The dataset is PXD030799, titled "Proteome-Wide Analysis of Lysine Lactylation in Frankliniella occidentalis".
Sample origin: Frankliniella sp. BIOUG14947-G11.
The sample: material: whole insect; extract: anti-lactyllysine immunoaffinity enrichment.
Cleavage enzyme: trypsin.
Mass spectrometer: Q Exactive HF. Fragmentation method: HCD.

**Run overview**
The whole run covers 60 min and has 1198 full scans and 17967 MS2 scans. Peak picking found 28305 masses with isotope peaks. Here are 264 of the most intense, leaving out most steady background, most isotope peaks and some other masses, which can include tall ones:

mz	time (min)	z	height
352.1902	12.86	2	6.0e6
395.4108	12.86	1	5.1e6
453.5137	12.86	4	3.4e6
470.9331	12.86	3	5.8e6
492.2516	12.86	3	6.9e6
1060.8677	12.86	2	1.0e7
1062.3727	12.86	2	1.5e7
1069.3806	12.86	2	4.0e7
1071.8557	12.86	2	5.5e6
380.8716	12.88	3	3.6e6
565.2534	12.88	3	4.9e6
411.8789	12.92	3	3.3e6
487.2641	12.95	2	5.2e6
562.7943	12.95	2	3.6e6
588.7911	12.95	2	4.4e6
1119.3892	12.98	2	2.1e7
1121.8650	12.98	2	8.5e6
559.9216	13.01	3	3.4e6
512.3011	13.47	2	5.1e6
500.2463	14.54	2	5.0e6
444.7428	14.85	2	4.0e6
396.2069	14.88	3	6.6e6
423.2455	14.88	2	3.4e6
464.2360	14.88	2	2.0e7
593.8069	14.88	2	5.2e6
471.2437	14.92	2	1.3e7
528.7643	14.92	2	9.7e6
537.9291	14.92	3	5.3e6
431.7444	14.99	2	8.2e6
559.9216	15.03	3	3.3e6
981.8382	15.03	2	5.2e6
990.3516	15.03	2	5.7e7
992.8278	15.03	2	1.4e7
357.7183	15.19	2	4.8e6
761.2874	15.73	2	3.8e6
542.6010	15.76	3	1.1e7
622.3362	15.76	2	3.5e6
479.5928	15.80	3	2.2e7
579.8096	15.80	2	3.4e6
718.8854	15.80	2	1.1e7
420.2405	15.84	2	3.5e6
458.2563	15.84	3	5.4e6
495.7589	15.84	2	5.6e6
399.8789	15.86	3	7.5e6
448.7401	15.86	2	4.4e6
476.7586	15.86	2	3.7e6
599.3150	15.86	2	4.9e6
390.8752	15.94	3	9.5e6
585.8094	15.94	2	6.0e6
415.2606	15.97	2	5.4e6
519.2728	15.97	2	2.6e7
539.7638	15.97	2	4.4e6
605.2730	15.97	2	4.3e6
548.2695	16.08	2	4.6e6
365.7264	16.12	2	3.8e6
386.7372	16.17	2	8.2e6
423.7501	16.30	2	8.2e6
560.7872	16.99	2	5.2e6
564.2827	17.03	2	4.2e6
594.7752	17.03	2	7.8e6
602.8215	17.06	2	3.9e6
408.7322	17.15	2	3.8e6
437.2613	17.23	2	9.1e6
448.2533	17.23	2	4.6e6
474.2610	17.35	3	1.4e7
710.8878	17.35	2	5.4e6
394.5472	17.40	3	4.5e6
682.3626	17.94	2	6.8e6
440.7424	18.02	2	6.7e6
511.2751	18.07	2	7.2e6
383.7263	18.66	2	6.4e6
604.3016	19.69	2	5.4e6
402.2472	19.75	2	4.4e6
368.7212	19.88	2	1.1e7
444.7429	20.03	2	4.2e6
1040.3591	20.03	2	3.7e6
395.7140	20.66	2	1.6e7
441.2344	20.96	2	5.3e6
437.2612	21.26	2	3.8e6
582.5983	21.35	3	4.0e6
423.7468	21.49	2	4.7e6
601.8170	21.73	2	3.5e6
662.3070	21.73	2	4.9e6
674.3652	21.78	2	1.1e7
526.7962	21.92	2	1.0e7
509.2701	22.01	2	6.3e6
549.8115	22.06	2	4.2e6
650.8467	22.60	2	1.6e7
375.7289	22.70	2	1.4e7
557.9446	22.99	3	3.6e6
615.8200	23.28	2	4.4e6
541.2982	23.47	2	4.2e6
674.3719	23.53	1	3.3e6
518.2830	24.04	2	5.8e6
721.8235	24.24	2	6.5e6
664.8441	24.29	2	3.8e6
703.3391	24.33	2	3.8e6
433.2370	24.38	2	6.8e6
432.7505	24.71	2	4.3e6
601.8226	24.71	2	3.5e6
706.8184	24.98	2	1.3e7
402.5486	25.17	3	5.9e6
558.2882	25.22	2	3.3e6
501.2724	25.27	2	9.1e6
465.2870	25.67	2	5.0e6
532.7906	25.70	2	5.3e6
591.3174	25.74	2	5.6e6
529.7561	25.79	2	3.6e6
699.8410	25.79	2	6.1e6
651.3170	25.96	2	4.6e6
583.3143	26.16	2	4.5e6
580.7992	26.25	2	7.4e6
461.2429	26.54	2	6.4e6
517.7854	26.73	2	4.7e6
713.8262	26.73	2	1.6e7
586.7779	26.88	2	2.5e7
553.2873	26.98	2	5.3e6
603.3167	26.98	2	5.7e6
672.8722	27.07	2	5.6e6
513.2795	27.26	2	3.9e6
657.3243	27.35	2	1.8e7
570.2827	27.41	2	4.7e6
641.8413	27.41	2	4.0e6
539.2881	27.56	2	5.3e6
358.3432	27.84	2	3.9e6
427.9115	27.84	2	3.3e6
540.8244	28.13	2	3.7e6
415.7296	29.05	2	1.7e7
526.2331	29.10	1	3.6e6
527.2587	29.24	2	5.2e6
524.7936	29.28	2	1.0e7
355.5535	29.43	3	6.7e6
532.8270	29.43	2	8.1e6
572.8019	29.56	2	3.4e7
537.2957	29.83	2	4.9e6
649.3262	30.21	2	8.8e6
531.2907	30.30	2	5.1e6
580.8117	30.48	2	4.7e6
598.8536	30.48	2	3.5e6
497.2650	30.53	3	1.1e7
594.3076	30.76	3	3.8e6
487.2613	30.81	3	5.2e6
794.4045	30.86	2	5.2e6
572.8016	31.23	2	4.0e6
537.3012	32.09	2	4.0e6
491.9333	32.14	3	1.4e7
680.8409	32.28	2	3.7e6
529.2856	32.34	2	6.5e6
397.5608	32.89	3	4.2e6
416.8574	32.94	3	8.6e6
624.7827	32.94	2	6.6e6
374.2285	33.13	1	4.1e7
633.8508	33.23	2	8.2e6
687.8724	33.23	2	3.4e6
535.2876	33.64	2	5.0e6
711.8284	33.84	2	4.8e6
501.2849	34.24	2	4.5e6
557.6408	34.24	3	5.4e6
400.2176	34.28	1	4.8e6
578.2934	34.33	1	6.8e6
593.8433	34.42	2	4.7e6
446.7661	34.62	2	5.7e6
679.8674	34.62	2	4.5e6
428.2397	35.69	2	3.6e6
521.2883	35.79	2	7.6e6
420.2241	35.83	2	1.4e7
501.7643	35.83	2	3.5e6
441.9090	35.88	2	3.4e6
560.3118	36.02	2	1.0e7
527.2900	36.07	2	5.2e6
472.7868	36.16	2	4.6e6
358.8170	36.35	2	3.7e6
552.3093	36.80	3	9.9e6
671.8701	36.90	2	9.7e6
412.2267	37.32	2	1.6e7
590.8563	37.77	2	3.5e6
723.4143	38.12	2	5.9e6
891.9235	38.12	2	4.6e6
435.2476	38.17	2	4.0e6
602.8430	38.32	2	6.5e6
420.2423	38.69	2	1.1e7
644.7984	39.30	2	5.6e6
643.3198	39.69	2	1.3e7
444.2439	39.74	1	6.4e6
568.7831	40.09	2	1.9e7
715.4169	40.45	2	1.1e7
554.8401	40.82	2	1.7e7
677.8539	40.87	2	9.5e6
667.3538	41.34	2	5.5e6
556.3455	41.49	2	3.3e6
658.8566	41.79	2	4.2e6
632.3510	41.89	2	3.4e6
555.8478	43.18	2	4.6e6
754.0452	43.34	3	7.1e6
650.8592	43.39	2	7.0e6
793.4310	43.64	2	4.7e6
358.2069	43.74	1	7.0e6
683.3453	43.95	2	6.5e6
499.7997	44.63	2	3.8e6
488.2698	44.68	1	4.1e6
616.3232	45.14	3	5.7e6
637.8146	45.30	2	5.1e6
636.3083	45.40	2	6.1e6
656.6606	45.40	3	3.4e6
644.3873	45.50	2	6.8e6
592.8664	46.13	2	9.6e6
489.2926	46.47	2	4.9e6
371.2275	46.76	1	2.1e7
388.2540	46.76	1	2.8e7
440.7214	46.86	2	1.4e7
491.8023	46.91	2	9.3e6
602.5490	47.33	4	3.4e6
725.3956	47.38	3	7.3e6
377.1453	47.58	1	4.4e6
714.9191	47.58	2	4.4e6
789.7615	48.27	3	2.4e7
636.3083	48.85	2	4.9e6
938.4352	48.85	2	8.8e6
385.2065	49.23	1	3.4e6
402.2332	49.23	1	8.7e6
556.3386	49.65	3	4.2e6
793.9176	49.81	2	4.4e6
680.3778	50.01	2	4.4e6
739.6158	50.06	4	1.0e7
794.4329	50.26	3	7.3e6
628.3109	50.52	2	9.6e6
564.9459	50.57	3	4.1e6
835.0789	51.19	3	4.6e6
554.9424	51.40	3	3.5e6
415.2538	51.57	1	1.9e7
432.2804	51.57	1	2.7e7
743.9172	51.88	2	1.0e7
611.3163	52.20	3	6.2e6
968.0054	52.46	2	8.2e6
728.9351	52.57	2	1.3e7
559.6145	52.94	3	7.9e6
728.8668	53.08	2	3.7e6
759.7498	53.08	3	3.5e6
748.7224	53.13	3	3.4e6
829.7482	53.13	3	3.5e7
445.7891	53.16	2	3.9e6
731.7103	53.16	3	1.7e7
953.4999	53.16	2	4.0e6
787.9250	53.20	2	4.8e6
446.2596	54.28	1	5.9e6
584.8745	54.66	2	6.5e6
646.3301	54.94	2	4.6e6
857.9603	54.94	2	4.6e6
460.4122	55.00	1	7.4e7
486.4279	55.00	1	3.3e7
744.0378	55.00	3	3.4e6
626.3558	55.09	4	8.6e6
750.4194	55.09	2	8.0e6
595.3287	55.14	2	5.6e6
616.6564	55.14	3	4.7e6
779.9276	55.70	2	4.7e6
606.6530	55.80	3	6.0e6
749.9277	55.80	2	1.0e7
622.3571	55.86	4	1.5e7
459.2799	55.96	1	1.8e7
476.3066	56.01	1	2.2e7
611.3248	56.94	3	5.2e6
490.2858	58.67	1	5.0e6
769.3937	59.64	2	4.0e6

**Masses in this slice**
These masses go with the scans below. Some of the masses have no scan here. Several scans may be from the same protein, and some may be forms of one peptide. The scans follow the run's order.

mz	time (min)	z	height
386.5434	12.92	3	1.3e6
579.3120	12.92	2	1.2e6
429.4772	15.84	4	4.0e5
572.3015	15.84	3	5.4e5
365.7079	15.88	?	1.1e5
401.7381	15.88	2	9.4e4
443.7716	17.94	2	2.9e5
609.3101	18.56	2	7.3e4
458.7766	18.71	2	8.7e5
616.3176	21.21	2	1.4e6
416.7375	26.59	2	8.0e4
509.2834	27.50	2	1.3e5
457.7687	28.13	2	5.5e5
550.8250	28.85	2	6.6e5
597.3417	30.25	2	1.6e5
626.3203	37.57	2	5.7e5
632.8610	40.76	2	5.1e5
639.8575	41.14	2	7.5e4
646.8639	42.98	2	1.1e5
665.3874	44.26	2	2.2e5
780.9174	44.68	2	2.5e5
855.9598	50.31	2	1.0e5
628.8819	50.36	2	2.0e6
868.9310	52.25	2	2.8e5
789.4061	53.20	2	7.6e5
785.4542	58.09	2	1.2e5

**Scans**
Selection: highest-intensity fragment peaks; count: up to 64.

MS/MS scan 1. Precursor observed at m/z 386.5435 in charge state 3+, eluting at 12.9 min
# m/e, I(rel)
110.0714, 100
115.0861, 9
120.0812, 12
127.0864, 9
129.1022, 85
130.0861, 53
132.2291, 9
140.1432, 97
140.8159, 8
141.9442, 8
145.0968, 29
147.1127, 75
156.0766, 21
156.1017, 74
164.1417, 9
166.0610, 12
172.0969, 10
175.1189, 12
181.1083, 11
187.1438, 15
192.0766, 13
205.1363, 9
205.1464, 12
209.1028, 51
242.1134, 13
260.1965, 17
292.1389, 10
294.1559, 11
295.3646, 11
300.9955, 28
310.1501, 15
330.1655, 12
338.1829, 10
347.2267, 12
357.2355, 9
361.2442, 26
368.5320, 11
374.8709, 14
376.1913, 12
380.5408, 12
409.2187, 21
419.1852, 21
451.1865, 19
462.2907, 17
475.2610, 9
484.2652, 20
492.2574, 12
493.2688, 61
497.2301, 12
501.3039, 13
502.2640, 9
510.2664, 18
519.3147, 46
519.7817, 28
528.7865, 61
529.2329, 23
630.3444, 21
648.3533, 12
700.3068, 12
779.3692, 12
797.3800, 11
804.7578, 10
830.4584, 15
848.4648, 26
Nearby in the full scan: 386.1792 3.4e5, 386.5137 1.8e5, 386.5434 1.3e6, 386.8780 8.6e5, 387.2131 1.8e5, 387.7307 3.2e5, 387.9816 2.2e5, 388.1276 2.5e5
Best match: TAHK[+72.0211]EGTTLK
Estimated probability: 90%
Source protein: fumarate hydratase (LOC113211942, A0A6J1T3T7, Frankliniella occidentalis)
Interpreted peaks: 110.0714 is imm H; 129.1022 is y1-H2O; 130.0861 is y1-NH3; 145.0968 is a2; 147.1127 is y1; 181.1083 is int. AH-CO; 209.1028 is int. AH; 260.1965 is y2; 292.1389 is b3-H2O; 310.1501 is b3; 330.1655 is int. K[+72.0211]E; 338.1829 is int. HK[+72.0211]; 361.2442 is y3; 380.5408 is parent-H2O+++; 409.2187 is int. AHK[+72.0211]; 462.2907 is y4; 484.2652 is y8-H2O++; 492.2574 is b4-H2O; 493.2688 is y8++; 501.3039 is y5-H2O; 510.2664 is b4; 519.3147 is y5; 519.7817 is y9-H2O++; 528.7865 is y9++; 630.3444 is y6-H2O; 648.3533 is y6; 779.3692 is b7-H2O; 797.3800 is b7; 830.4584 is y7-H2O; 848.4648 is y7

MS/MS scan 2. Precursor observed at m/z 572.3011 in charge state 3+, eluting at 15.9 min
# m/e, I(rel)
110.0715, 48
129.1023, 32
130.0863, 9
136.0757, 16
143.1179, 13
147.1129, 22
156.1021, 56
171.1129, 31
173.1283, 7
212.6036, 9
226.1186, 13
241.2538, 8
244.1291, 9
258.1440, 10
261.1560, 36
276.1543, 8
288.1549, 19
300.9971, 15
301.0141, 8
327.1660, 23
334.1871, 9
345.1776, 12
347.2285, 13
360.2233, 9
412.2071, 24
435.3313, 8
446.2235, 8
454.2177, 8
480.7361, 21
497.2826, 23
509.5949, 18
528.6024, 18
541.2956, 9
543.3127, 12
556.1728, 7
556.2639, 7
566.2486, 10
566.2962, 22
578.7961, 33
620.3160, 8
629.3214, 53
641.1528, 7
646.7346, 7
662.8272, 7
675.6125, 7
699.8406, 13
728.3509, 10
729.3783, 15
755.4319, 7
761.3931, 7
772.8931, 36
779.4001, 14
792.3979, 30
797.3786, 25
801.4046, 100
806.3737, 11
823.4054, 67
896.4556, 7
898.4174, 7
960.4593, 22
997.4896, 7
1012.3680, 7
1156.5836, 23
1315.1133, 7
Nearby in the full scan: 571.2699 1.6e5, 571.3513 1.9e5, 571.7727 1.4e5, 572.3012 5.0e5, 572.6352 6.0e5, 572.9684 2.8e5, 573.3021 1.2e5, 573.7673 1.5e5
Best match: LGSK[+72.0211]TPVHPNDHVNK
Estimated probability: 90%
Source protein: fumarate hydratase (LOC113211942, A0A6J1T3T7, Frankliniella occidentalis)
Interpreted peaks: 110.0715 is imm H; 129.1023 is y1-H2O; 130.0863 is y1-NH3; 143.1179 is a2; 147.1129 is y1; 171.1129 is b2; 244.1291 is y2-NH3; 258.1440 is b3; 261.1560 is y2; 288.1549 is int. SK[+72.0211]; 327.1660 is int. GSK[+72.0211]-H2O; 334.1871 is int. PVH; 345.1776 is int. GSK[+72.0211]; 360.2233 is y3; 412.2071 is y7++; 446.2235 is int. GSK[+72.0211]T; 480.7361 is y8++; 497.2826 is y4; 541.2956 is b5-H2O; 566.2962 is parent-H2O+++; 578.7961 is y10++; 620.3160 is y11-H2O++; 629.3214 is y11++; 729.3783 is y12++; 755.4319 is b7; 772.8931 is y13++; 792.3979 is y14-H2O++; 801.4046 is y14++; 806.3737 is y7-NH3; 823.4054 is y7; 960.4593 is y8; 1156.5836 is y10

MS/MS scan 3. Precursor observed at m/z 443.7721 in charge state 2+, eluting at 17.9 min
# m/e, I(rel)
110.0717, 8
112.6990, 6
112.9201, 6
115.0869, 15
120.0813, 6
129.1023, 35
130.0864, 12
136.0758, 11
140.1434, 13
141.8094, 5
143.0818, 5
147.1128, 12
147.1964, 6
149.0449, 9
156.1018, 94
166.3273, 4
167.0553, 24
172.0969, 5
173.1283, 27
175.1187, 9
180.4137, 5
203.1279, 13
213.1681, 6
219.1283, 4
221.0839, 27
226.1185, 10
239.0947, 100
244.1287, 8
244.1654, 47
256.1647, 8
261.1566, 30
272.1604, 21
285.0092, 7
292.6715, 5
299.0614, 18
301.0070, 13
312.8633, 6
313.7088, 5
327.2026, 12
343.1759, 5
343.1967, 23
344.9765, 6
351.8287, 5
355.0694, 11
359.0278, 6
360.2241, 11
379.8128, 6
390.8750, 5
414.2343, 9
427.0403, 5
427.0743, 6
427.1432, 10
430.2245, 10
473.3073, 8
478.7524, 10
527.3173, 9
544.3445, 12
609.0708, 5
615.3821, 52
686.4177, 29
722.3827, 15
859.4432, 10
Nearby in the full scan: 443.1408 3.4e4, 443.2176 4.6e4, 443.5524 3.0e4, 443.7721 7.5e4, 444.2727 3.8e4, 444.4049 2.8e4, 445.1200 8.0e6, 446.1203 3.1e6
Best match: K[+72.0211]AAALVNK
Estimated probability: 90%
Source protein: fumarate hydratase (LOC113211942, A0A6J1T3T7, Frankliniella occidentalis)
Interpreted peaks: 129.1023 is y1-H2O; 130.0864 is y1-NH3; 147.1128 is y1; 173.1283 is a1; 244.1287 is y2-NH3; 244.1654 is a2; 256.1647 is int. AAL; 261.1566 is y2; 272.1604 is b2; 327.2026 is int. LVN; 343.1967 is b3; 360.2241 is y3; 414.2343 is b4; 473.3073 is y4; 527.3173 is b5; 544.3445 is y5; 615.3821 is y6; 686.4177 is y7

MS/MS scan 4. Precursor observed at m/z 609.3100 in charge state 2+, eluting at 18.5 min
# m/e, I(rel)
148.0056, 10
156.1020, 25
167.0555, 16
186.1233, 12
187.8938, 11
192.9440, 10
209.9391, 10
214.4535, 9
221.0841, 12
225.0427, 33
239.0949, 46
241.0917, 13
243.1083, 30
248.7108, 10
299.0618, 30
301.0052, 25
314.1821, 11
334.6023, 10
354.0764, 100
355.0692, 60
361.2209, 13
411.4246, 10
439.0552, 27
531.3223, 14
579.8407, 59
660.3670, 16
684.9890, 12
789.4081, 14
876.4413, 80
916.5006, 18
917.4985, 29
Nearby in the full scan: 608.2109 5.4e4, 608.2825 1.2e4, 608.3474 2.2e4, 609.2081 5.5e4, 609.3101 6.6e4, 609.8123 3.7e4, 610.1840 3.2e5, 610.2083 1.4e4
Best match: AGNVSEEAVK[+58.0055]R
Estimated probability: 75%
Lower-ranked matches: something unlisted (confidence 25%)
Source protein: Cytochrome b-c1 complex subunit 2, mitochondrial (LOC113211548, A0A6J1SWX1, Frankliniella occidentalis), if the peptide is right
Interpreted peaks: 243.1083 is b3; 361.2209 is y2; 531.3223 is y4; 660.3670 is y5; 789.4081 is y6; 876.4413 is y7

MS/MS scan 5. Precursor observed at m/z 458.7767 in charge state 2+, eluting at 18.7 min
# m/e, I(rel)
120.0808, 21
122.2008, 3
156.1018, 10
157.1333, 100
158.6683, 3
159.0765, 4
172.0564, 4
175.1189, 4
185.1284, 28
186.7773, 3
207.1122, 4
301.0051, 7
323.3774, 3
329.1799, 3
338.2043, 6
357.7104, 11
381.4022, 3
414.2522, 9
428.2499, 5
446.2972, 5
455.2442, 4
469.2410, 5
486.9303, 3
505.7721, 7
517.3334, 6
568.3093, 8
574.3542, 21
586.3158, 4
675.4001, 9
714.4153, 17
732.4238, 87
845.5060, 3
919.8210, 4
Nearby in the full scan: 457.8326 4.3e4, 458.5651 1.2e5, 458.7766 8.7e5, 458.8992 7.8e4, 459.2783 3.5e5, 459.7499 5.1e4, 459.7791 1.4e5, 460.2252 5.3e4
Best match: ALGTGAKVK[+72.0211]
Estimated probability: 50%
Lower-ranked matches: ALGTGAK[+72.0211]VK (confidence 40%)
Source protein: Cytochrome b-c1 complex subunit 2, mitochondrial (LOC113211548, A0A6J1SWX1, Frankliniella occidentalis)
Interpreted peaks for the leading candidate: 157.1333 is a2; 159.0765 is int. GT; 185.1284 is b2; 329.1799 is int. LGTG; 338.2043 is y6++; 357.7104 is y7-H2O++; 414.2522 is y8-H2O++; 446.2972 is y3; 517.3334 is y4; 574.3542 is y5; 675.4001 is y6; 714.4153 is y7-H2O; 732.4238 is y7; 845.5060 is y8

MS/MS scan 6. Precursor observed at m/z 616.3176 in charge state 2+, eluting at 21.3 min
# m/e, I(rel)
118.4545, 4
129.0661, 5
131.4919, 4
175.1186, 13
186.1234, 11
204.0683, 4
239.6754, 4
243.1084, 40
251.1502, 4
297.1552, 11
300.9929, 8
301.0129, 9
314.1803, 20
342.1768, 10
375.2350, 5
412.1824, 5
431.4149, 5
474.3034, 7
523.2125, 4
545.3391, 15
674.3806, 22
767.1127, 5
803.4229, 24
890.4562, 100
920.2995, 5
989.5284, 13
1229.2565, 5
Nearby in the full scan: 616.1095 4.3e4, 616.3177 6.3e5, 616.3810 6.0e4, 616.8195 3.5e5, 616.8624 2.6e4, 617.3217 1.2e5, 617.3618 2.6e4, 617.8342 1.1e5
Best match: AGNVSEEAVK[+72.0211]R
Estimated probability: 90%
Source protein: Cytochrome b-c1 complex subunit 2, mitochondrial (LOC113211548, A0A6J1SWX1, Frankliniella occidentalis)
Interpreted peaks: 129.0661 is b2; 175.1186 is y1; 243.1084 is b3; 314.1803 is a4; 342.1768 is b4; 375.2350 is y2; 412.1824 is b5-NH3; 474.3034 is y3; 545.3391 is y4; 674.3806 is y5; 803.4229 is y6; 890.4562 is y7; 989.5284 is y8

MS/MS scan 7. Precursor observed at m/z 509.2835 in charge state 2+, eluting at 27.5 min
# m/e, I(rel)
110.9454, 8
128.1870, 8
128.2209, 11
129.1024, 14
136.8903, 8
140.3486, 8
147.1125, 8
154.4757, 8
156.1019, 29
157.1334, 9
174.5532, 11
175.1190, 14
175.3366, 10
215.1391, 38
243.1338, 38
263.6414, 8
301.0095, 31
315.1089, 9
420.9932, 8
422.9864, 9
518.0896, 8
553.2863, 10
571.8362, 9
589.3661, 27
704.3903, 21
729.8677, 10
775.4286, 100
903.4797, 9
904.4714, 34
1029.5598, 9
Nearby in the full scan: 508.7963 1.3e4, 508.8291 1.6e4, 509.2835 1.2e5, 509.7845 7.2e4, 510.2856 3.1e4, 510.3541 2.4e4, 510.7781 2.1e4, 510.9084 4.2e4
Best match: IEADTK[+72.0211]LR
Estimated probability: 90%
Source protein: V-type proton ATPase subunit G (LOC113202183, A0A6J1RSS7, Frankliniella occidentalis)
Interpreted peaks: 175.1190 is y1; 215.1391 is a2; 243.1338 is b2; 589.3661 is y4; 704.3903 is y5; 775.4286 is y6; 904.4714 is y7

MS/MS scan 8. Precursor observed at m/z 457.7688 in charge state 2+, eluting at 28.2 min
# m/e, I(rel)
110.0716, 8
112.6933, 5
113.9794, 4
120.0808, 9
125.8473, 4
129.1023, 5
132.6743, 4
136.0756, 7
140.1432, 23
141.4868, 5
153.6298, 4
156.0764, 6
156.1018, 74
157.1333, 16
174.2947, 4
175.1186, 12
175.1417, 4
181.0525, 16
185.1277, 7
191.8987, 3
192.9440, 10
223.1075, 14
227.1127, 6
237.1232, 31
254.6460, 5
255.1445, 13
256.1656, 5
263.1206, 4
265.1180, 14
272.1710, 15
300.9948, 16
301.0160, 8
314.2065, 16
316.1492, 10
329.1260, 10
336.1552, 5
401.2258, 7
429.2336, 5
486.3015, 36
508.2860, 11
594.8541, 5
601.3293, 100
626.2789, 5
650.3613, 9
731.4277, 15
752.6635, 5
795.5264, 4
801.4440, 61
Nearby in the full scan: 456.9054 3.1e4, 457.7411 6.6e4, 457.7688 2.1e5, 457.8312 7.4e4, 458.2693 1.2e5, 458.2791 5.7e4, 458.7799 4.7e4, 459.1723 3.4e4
Best match: IK[+72.0211]DTLPR
Estimated probability: 90%
Source protein: fumarate hydratase (LOC113211942, A0A6J1T3T7, Frankliniella occidentalis)
Interpreted peaks: 175.1186 is y1; 255.1445 is y2-NH3; 272.1710 is y2; 314.2065 is b2; 401.2258 is y6++; 429.2336 is b3; 486.3015 is y4; 601.3293 is y5; 801.4440 is y6

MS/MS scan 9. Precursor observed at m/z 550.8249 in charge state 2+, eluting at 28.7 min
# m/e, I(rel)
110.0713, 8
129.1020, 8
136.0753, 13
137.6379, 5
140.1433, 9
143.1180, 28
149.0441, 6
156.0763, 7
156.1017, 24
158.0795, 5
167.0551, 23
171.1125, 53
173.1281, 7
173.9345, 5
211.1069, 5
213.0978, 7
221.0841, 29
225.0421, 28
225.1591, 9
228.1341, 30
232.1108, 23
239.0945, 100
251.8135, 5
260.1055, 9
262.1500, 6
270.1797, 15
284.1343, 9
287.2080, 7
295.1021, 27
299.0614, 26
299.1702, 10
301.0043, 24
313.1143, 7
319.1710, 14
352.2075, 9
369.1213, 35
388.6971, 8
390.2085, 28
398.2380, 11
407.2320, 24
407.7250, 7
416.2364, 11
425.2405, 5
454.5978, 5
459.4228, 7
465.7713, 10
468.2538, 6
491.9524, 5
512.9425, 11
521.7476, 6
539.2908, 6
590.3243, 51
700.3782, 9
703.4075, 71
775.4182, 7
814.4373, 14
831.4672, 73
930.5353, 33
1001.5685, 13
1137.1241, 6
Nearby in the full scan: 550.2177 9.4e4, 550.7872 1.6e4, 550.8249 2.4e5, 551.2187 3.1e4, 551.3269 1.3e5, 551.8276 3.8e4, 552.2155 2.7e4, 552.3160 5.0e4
Best match: VAVQIK[+72.0211]AGSR
Estimated probability: 90%
Source protein: Cytochrome b-c1 complex subunit 2, mitochondrial (LOC113211548, A0A6J1SWX1, Frankliniella occidentalis)
Interpreted peaks: 143.1180 is a2; 171.1125 is b2; 228.1341 is int. VQ; 262.1500 is y2; 270.1797 is b3; 299.1702 is int. AVQ; 319.1710 is y3; 352.2075 is y6++; 390.2085 is y4; 398.2380 is b4; 407.2320 is y7-H2O++; 407.7250 is y7-NH3++; 416.2364 is y7++; 465.7713 is y8++; 590.3243 is y5; 703.4075 is y6; 814.4373 is y7-NH3; 831.4672 is y7; 930.5353 is y8; 1001.5685 is y9

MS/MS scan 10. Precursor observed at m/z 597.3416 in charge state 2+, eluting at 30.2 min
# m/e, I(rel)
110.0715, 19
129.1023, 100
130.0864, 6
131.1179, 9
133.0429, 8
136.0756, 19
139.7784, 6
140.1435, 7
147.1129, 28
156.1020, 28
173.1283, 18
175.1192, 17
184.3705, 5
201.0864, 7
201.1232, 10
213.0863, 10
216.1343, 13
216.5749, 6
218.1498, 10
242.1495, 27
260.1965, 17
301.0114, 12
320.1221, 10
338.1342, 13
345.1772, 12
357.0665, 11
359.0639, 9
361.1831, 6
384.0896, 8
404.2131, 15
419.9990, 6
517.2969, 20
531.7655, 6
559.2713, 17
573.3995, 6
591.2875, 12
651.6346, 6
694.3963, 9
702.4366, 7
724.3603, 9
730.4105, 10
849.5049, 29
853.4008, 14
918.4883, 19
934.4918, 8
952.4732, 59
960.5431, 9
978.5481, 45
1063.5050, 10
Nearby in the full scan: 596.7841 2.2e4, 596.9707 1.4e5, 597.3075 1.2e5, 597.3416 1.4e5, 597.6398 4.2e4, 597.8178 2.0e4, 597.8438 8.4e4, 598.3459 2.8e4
Best match: SKEFEK[+72.0211]IIK
Estimated probability: 90%
Source protein: fumarate hydratase (LOC113211942, A0A6J1T3T7, Frankliniella occidentalis)
Interpreted peaks: 129.1023 is y1-H2O; 130.0864 is y1-NH3; 147.1129 is y1; 216.1343 is b2; 260.1965 is y2; 345.1772 is b3; 573.3995 is y4; 702.4366 is y5; 849.5049 is y6; 934.4918 is b7; 960.5431 is y7-H2O; 978.5481 is y7

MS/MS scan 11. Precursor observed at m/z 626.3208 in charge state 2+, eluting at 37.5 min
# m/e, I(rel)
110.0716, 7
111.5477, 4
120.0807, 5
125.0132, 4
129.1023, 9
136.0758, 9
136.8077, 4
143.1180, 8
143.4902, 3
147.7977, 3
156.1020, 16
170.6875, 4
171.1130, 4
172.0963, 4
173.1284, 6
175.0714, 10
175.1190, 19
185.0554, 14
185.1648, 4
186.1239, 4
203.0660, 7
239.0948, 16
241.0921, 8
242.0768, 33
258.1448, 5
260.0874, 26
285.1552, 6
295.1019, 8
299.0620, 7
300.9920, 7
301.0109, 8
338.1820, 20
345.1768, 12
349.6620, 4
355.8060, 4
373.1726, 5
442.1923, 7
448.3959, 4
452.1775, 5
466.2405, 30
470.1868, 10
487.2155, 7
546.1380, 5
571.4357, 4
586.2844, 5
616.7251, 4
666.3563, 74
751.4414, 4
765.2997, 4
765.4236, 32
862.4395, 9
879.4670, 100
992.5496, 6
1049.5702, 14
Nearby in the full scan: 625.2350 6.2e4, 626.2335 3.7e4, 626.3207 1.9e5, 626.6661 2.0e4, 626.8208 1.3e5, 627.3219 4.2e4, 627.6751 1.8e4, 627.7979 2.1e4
Best match: DSGLNVK[+72.0211]QYR
Estimated probability: 90%
Source protein: Aspartate aminotransferase (LOC113209332, A0A6J1SVU2, Frankliniella occidentalis)
Interpreted peaks: 136.0758 is imm Y; 143.1180 is int. GL-CO; 171.1130 is int. GL; 175.0714 is a2; 175.1190 is y1; 185.0554 is b2-H2O; 203.0660 is b2; 242.0768 is b3-H2O; 258.1448 is int. SGL; 260.0874 is b3; 285.1552 is int. GLN; 338.1820 is y2; 345.1768 is a4; 373.1726 is b4; 466.2405 is y3; 470.1868 is b5-NH3; 487.2155 is b5; 586.2844 is b6; 666.3563 is y4; 765.4236 is y5; 862.4395 is y6-NH3; 879.4670 is y6; 992.5496 is y7; 1049.5702 is y8

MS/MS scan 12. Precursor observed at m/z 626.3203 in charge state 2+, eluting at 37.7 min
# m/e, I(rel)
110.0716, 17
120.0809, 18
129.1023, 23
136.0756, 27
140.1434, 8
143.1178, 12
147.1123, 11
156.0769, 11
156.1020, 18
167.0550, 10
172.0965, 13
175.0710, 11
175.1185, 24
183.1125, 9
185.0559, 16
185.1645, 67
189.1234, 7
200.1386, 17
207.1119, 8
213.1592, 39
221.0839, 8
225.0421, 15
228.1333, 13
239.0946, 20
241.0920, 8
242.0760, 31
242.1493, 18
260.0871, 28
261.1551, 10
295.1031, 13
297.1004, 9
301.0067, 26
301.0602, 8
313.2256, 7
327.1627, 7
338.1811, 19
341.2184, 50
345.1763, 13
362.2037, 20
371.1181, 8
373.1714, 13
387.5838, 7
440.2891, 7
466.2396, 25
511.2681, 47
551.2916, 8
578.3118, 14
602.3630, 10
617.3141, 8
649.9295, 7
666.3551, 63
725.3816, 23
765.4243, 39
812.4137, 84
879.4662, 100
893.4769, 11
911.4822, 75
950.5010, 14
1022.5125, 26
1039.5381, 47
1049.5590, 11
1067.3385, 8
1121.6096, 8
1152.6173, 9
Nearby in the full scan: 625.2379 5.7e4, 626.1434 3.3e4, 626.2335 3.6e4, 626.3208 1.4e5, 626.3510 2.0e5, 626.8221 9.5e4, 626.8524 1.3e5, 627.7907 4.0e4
Same precursor as scan 11 and at about the same time. Shared peaks include scan 11's b3, b4, y1, y2, y3, y4, y5 and y6.
Best match: DSGLNVK[+72.0211]QYR
Estimated probability: 90%
Source protein: Aspartate aminotransferase (LOC113209332, A0A6J1SVU2, Frankliniella occidentalis)
Interpreted peaks: 136.0756 is imm Y; 175.0710 is a2; 175.1185 is y1; 185.0559 is b2-H2O; 242.0760 is b3-H2O; 260.0871 is b3; 338.1811 is y2; 345.1763 is a4; 373.1714 is b4; 466.2396 is y3; 617.3141 is parent-H2O++; 666.3551 is y4; 765.4243 is y5; 879.4662 is y6

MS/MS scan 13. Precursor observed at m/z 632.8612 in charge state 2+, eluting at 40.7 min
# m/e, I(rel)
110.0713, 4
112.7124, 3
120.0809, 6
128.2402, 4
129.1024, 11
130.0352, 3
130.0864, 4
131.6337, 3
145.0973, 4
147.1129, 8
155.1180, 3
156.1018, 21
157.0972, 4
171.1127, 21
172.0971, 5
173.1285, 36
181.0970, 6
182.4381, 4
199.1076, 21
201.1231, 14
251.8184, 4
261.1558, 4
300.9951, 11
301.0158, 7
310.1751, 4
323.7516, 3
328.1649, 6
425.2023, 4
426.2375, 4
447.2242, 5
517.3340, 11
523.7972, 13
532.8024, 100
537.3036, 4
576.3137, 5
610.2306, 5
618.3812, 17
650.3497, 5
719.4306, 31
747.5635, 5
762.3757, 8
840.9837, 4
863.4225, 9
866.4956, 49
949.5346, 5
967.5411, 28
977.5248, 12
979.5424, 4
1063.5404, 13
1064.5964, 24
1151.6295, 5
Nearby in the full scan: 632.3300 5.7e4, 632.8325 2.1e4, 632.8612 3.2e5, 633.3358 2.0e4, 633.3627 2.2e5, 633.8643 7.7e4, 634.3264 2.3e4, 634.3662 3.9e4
Best match: LSPTFTTGK[+72.0211]IK
Estimated probability: 85%
Lower-ranked matches: something unlisted (confidence 15%)
Source protein: Cytochrome P450 6A1 (LOC113211653, A0A9C6XV00, Frankliniella occidentalis)
Interpreted peaks: 120.0809 is imm F; 129.1024 is y1-H2O; 130.0864 is y1-NH3; 147.1129 is y1; 171.1127 is int. PT-CO; 173.1285 is a2; 181.0970 is int. PT-H2O; 199.1076 is int. PT; 201.1231 is b2; 447.2242 is int. PTFT; 517.3340 is y4; 523.7972 is y9-H2O++; 532.8024 is y9++; 576.3137 is y10++; 618.3812 is y5; 719.4306 is y6; 866.4956 is y7; 949.5346 is y8-H2O; 967.5411 is y8; 1064.5964 is y9; 1151.6295 is y10

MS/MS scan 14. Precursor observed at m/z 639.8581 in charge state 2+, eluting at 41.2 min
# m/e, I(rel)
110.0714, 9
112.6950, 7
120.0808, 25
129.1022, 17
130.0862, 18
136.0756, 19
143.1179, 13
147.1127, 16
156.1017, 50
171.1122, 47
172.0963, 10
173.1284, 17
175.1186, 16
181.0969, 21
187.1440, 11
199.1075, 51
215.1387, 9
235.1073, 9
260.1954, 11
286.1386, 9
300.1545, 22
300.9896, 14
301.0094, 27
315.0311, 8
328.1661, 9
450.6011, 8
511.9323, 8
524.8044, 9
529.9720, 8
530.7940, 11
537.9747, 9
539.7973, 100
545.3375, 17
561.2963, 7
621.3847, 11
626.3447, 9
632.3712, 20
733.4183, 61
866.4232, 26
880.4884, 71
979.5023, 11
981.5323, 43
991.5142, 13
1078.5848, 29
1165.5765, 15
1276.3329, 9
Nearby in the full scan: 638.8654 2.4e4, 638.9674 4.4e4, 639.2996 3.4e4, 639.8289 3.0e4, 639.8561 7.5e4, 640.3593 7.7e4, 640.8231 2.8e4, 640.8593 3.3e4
Best match: LSPTFTSGK[+72.0211]LR
Estimated probability: 90%
Source protein: Probable cytochrome P450 6a14 (LOC113203598, A0A6J1RZC8, Frankliniella occidentalis)
Interpreted peaks: 120.0808 is imm F; 171.1122 is int. PT-CO; 173.1284 is a2; 175.1186 is y1; 181.0969 is int. PT-H2O; 199.1075 is int. PT; 286.1386 is int. SPT; 530.7940 is y9-H2O++; 539.7973 is y9++; 545.3375 is y4; 632.3712 is y5; 733.4183 is y6; 880.4884 is y7; 981.5323 is y8; 991.5142 is b9; 1078.5848 is y9

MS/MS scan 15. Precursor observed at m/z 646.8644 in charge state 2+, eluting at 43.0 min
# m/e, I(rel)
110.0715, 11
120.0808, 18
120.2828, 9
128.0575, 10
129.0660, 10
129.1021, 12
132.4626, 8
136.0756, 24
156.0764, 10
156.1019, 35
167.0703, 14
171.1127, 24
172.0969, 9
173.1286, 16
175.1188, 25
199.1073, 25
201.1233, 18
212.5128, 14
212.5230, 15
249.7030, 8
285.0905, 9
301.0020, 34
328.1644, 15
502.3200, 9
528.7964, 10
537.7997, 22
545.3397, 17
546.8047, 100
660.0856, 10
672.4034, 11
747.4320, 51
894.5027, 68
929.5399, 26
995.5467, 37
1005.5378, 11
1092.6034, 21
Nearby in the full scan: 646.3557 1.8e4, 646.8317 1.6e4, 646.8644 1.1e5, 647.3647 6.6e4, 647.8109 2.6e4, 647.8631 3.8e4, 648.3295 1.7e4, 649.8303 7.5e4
Best match: LSPTFTTGK[+72.0211]LR
Estimated probability: 90%
Source protein: a variant or close relative of Cytochrome P450 6A1 (LOC113211653, A0A9C6XV00, Frankliniella occidentalis)
Interpreted peaks: 120.0808 is imm F; 171.1127 is int. PT-CO; 173.1286 is a2; 175.1188 is y1; 199.1073 is int. PT; 201.1233 is b2; 537.7997 is y9-H2O++; 545.3397 is y4; 546.8047 is y9++; 747.4320 is y6; 894.5027 is y7; 995.5467 is y8; 1092.6034 is y9

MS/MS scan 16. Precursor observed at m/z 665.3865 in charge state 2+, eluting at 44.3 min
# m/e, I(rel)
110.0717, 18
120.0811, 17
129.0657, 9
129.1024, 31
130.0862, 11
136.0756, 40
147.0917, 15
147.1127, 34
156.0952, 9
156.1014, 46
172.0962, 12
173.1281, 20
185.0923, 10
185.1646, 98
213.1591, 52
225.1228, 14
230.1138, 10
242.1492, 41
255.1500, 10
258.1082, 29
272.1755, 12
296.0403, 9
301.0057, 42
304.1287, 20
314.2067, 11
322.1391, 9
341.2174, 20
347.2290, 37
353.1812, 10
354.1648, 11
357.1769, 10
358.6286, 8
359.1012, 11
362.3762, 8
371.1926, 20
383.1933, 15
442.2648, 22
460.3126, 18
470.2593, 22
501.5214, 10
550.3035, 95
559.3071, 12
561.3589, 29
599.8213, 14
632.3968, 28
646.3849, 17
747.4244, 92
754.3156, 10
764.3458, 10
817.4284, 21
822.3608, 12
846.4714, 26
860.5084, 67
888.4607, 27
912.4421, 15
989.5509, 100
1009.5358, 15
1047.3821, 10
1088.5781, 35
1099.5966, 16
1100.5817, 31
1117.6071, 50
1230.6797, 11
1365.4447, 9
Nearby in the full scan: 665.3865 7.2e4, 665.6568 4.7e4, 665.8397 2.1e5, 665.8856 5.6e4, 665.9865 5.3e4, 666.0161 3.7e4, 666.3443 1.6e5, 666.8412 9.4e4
Best match: VLQEIDATLK[+72.0211]K
Estimated probability: 90%
Source protein: Cytochrome P450 6A1 (LOC113211653, A0A9C6XV00, Frankliniella occidentalis)
Interpreted peaks: 129.1024 is y1-H2O; 130.0862 is y1-NH3; 147.1127 is y1; 185.1646 is a2; 213.1591 is b2; 230.1138 is int. QE-CO; 242.1492 is int. LQ; 258.1082 is int. QE; 314.2067 is int. LK[+72.0211]; 341.2174 is b3; 347.2290 is y2; 353.1812 is int. LQE-H2O; 371.1926 is int. LQE; 442.2648 is a4; 460.3126 is y3; 470.2593 is b4; 550.3035 is y9-H2O++; 559.3071 is y9++; 561.3589 is y4; 632.3968 is y5; 747.4244 is y6; 860.5084 is y7; 989.5509 is y8; 1099.5966 is y9-H2O; 1100.5817 is y9-NH3; 1117.6071 is y9

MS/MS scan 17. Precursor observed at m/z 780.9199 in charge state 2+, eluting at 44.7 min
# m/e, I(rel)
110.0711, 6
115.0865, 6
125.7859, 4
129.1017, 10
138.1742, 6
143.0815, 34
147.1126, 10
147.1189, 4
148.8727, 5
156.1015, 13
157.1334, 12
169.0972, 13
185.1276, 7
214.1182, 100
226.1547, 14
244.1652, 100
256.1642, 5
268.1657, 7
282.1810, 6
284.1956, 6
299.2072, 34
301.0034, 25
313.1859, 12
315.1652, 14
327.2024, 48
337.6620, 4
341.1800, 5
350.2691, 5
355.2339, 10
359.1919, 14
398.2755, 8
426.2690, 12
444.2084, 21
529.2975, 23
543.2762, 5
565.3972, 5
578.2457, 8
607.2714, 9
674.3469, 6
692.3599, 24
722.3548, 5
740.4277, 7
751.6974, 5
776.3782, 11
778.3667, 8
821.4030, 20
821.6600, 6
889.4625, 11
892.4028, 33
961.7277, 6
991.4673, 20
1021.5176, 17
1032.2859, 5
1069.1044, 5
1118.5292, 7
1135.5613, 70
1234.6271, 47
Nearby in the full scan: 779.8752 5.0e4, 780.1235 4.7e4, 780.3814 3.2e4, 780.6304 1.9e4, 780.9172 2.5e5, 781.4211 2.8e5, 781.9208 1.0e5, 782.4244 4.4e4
Best match: AAALVNK[+72.0211]EYGLDPK
Estimated probability: 90%
Source protein: fumarate hydratase (LOC113211942, A0A6J1T3T7, Frankliniella occidentalis)
Interpreted peaks: 115.0865 is a2; 129.1017 is y1-H2O; 143.0815 is b2; 147.1126 is y1; 157.1334 is int. AL-CO; 185.1276 is int. AL; 214.1182 is b3; 226.1547 is y2-H2O; 244.1652 is y2; 256.1642 is int. AAL; 284.1956 is int. ALV; 299.2072 is a4; 315.1652 is int. NK[+72.0211]; 327.2024 is b4; 341.1800 is y3-H2O; 355.2339 is int. AALV; 359.1919 is y3; 398.2755 is a5; 426.2690 is b5; 444.2084 is int. NK[+72.0211]E; 529.2975 is y5; 543.2762 is int. VNK[+72.0211]E; 607.2714 is int. NK[+72.0211]EY; 674.3469 is y6-H2O; 692.3599 is y6; 740.4277 is b7; 821.4030 is y7; 1021.5176 is y8; 1118.5292 is y9-NH3; 1135.5613 is y9; 1234.6271 is y10

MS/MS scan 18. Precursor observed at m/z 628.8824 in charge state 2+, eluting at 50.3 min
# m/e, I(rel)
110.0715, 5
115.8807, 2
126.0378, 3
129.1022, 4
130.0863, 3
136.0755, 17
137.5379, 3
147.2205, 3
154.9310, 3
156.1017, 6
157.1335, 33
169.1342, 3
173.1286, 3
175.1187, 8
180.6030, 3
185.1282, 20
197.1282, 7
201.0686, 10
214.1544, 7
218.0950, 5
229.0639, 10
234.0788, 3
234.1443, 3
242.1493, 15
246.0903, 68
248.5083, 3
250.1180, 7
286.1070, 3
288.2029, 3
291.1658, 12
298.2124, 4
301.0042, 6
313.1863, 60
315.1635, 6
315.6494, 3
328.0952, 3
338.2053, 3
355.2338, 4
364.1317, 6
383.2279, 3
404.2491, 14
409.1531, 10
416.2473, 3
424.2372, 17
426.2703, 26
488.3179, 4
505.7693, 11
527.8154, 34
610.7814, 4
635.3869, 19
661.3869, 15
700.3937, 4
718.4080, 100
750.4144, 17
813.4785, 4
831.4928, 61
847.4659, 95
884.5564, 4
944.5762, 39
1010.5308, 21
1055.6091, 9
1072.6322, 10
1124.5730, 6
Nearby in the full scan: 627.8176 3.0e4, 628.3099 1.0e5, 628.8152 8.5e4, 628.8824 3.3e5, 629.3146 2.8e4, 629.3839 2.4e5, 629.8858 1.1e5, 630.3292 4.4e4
Best match: AIQLLGGK[+72.0211]LGSK
Estimated probability: 90%
Source protein: fumarate hydratase (LOC113211942, A0A6J1T3T7, Frankliniella occidentalis)
Interpreted peaks: 129.1022 is y1-H2O; 130.0863 is y1-NH3; 157.1335 is a2; 185.1282 is b2; 214.1544 is int. IQ-CO; 234.1443 is y2; 242.1493 is int. IQ; 291.1658 is y3; 313.1863 is b3; 315.1635 is int. GGK[+72.0211]; 355.2338 is int. IQL; 404.2491 is y4; 416.2473 is y8++; 426.2703 is b4; 527.8154 is y10-H2O++; 635.3869 is b7-H2O; 661.3869 is y6; 700.3937 is y7-H2O; 718.4080 is y7; 813.4785 is y8-H2O; 831.4928 is y8; 944.5762 is y9; 1055.6091 is y10-NH3; 1072.6322 is y10

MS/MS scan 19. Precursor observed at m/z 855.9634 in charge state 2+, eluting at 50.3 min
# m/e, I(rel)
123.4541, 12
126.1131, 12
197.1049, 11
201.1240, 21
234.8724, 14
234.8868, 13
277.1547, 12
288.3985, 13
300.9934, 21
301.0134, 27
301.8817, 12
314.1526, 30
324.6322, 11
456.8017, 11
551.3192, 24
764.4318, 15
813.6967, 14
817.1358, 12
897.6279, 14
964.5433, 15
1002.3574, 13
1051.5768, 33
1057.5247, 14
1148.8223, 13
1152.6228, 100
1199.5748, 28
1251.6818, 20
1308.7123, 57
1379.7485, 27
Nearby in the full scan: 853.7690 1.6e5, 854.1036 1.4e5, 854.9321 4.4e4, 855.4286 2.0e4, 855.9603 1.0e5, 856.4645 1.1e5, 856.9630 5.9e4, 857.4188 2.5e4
Best match: ISMAGVTSK[+72.0211]NVGYLAK
Estimated probability: 90%
Source protein: Aspartate aminotransferase (LOC113209332, A0A6J1SVU2, Frankliniella occidentalis)
Interpreted peaks: 201.1240 is b2; 277.1547 is int. YL; 314.1526 is b3-H2O; 551.3192 is y5; 764.4318 is y7; 964.5433 is y8; 1051.5768 is y9; 1152.6228 is y10; 1251.6818 is y11; 1308.7123 is y12; 1379.7485 is y13

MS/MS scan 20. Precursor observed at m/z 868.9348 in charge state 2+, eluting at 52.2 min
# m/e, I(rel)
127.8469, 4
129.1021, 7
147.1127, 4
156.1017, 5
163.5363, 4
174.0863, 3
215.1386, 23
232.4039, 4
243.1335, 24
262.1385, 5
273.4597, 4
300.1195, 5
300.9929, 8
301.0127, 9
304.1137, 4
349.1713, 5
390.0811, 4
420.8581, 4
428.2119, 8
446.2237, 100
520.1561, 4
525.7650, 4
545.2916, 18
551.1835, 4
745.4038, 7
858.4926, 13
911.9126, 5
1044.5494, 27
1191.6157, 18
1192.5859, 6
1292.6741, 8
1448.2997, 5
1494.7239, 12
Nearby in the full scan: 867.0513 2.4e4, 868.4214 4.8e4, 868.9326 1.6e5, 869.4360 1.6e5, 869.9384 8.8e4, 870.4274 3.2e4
Best match: LESDTFGELK[+72.0211]VPSDK
Estimated probability: 90%
Source protein: fumarate hydratase (LOC113211942, A0A6J1T3T7, Frankliniella occidentalis)
Interpreted peaks: 129.1021 is y1-H2O; 147.1127 is y1; 215.1386 is a2; 243.1335 is b2; 262.1385 is y2; 300.1195 is int. PSD; 304.1137 is int. SDT; 349.1713 is y3; 428.2119 is y4-H2O; 446.2237 is y4; 545.2916 is y5; 745.4038 is y6; 858.4926 is y7; 1044.5494 is y9; 1191.6157 is y10; 1192.5859 is b10; 1292.6741 is y11; 1494.7239 is y13

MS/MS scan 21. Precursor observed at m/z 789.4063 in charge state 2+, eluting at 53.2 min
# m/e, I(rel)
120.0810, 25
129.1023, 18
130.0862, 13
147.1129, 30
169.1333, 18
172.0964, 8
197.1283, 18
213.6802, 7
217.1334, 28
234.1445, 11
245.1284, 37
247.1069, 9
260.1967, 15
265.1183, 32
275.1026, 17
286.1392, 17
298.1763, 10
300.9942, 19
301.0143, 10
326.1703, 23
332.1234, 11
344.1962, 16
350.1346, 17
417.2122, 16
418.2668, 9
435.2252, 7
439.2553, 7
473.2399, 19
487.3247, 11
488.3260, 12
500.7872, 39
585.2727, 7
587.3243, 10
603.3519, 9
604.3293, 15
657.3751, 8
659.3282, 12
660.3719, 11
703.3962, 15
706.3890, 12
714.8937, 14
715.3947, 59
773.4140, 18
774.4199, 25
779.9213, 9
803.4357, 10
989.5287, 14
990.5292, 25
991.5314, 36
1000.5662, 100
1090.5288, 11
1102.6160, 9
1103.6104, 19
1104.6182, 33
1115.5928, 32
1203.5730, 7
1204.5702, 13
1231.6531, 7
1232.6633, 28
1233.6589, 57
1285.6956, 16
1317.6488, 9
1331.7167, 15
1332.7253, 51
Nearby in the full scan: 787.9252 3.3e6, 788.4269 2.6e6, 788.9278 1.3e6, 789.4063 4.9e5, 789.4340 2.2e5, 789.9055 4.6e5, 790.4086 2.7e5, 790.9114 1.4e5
Best match: EYGLDPK[+72.0211]VADAISK
Estimated probability: 90%
Source protein: fumarate hydratase (LOC113211942, A0A6J1T3T7, Frankliniella occidentalis)
Interpreted peaks: 129.1023 is y1-H2O; 130.0862 is y1-NH3; 147.1129 is y1; 234.1445 is y2; 265.1183 is a2; 275.1026 is b2-H2O; 286.1392 is int. GLD; 326.1703 is int. LDP; 332.1234 is b3-H2O; 350.1346 is b3; 418.2668 is y4; 500.7872 is y9++; 604.3293 is y6; 703.3962 is y7; 1000.5662 is y9; 1115.5928 is y10; 1285.6956 is y12

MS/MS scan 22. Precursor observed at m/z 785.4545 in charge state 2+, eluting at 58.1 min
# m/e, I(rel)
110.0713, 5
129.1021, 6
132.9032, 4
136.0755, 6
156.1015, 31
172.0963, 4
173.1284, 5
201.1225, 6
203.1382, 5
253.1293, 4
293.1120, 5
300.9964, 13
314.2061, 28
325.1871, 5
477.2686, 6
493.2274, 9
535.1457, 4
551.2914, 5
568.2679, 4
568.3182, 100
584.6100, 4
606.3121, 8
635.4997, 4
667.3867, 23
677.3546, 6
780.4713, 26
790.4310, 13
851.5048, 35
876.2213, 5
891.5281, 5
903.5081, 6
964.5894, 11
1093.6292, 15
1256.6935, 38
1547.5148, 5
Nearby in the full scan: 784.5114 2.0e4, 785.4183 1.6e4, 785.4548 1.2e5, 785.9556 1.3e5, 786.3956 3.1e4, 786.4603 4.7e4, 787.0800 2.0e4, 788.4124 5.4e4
Best match: VK[+86.0368]YELALVPPQAR
Estimated probability: 90%
Source protein: a variant or close relative of Cytochrome b-c1 complex subunit 2, mitochondrial (LOC113211548, A0A6J1SWX1, Frankliniella occidentalis)
Interpreted peaks: 136.0755 is imm Y; 293.1120 is int. YE; 314.2061 is b2; 477.2686 is b3; 551.2914 is y5-NH3; 568.3182 is y5; 606.3121 is b4; 667.3867 is y6; 780.4713 is y7; 790.4310 is b6; 851.5048 is y8; 903.5081 is b7; 964.5894 is y9; 1093.6292 is y10; 1256.6935 is y11

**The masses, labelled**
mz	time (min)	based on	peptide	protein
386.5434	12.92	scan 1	TAHK[+72.0211]EGTTLK	fumarate hydratase (A0A6J1T3T7)
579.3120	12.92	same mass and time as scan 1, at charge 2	TAHK[+72.0211]EGTTLK	fumarate hydratase (A0A6J1T3T7)
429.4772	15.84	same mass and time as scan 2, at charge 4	LGSK[+72.0211]TPVHPNDHVNK	fumarate hydratase (A0A6J1T3T7)
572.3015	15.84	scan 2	LGSK[+72.0211]TPVHPNDHVNK	fumarate hydratase (A0A6J1T3T7)
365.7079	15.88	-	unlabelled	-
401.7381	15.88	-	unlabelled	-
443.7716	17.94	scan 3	K[+72.0211]AAALVNK	fumarate hydratase (A0A6J1T3T7)
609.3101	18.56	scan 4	AGNVSEEAVK[+58.0055]R (uncertain)	Cytochrome b-c1 complex subunit 2, mitochondrial (A0A6J1SWX1), if the peptide is right
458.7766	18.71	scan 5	ALGTGAKVK[+72.0211] (site uncertain)	Cytochrome b-c1 complex subunit 2, mitochondrial (A0A6J1SWX1)
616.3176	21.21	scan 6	AGNVSEEAVK[+72.0211]R	Cytochrome b-c1 complex subunit 2, mitochondrial (A0A6J1SWX1)
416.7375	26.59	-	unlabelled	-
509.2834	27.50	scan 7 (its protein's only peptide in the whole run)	IEADTK[+72.0211]LR	V-type proton ATPase subunit G (A0A6J1RSS7) (rests on one peptide)
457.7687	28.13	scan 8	IK[+72.0211]DTLPR	fumarate hydratase (A0A6J1T3T7)
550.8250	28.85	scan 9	VAVQIK[+72.0211]AGSR	Cytochrome b-c1 complex subunit 2, mitochondrial (A0A6J1SWX1)
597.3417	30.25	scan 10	SKEFEK[+72.0211]IIK	fumarate hydratase (A0A6J1T3T7)
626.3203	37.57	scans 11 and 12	DSGLNVK[+72.0211]QYR	Aspartate aminotransferase (A0A6J1SVU2)
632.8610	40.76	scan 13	LSPTFTTGK[+72.0211]IK	Cytochrome P450 6A1 (A0A9C6XV00)
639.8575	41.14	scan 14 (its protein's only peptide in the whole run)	LSPTFTSGK[+72.0211]LR	Probable cytochrome P450 6a14 (A0A6J1RZC8) (rests on one peptide)
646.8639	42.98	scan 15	LSPTFTTGK[+72.0211]LR	a variant or close relative of Cytochrome P450 6A1 (A0A9C6XV00)
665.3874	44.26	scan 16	VLQEIDATLK[+72.0211]K	Cytochrome P450 6A1 (A0A9C6XV00)
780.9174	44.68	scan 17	AAALVNK[+72.0211]EYGLDPK	fumarate hydratase (A0A6J1T3T7)
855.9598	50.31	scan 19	ISMAGVTSK[+72.0211]NVGYLAK	Aspartate aminotransferase (A0A6J1SVU2)
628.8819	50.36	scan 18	AIQLLGGK[+72.0211]LGSK	fumarate hydratase (A0A6J1T3T7)
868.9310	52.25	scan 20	LESDTFGELK[+72.0211]VPSDK	fumarate hydratase (A0A6J1T3T7)
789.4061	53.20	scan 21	EYGLDPK[+72.0211]VADAISK	fumarate hydratase (A0A6J1T3T7)
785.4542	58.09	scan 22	VK[+86.0368]YELALVPPQAR	a variant or close relative of Cytochrome b-c1 complex subunit 2, mitochondrial (A0A6J1SWX1)

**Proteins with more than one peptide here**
- Scans 1, 2, 3, 8, 10, 17, 18, 20 and 21: 9 peptides of fumarate hydratase (LOC113211942, A0A6J1T3T7, Frankliniella occidentalis). These scans cover residues 45-59, 94-115, 155-177, 216-224, 256-262 and 468-477 of its 504 residues.
- Scans 5, 6, 9 and 22: 4 peptides of Cytochrome b-c1 complex subunit 2, mitochondrial (LOC113211548, A0A6J1SWX1, Frankliniella occidentalis) or of its close relatives. Scan 4 may belong here too.
- Scans 11, 12 and 19: 2 peptides of Aspartate aminotransferase (LOC113209332, A0A6J1SVU2, Frankliniella occidentalis). These scans cover residues 173-182 and 410-425 of its 432 residues.
- Scans 13, 15 and 16: 3 peptides of Cytochrome P450 6A1 (LOC113211653, A0A9C6XV00, Frankliniella occidentalis) or of its close relatives.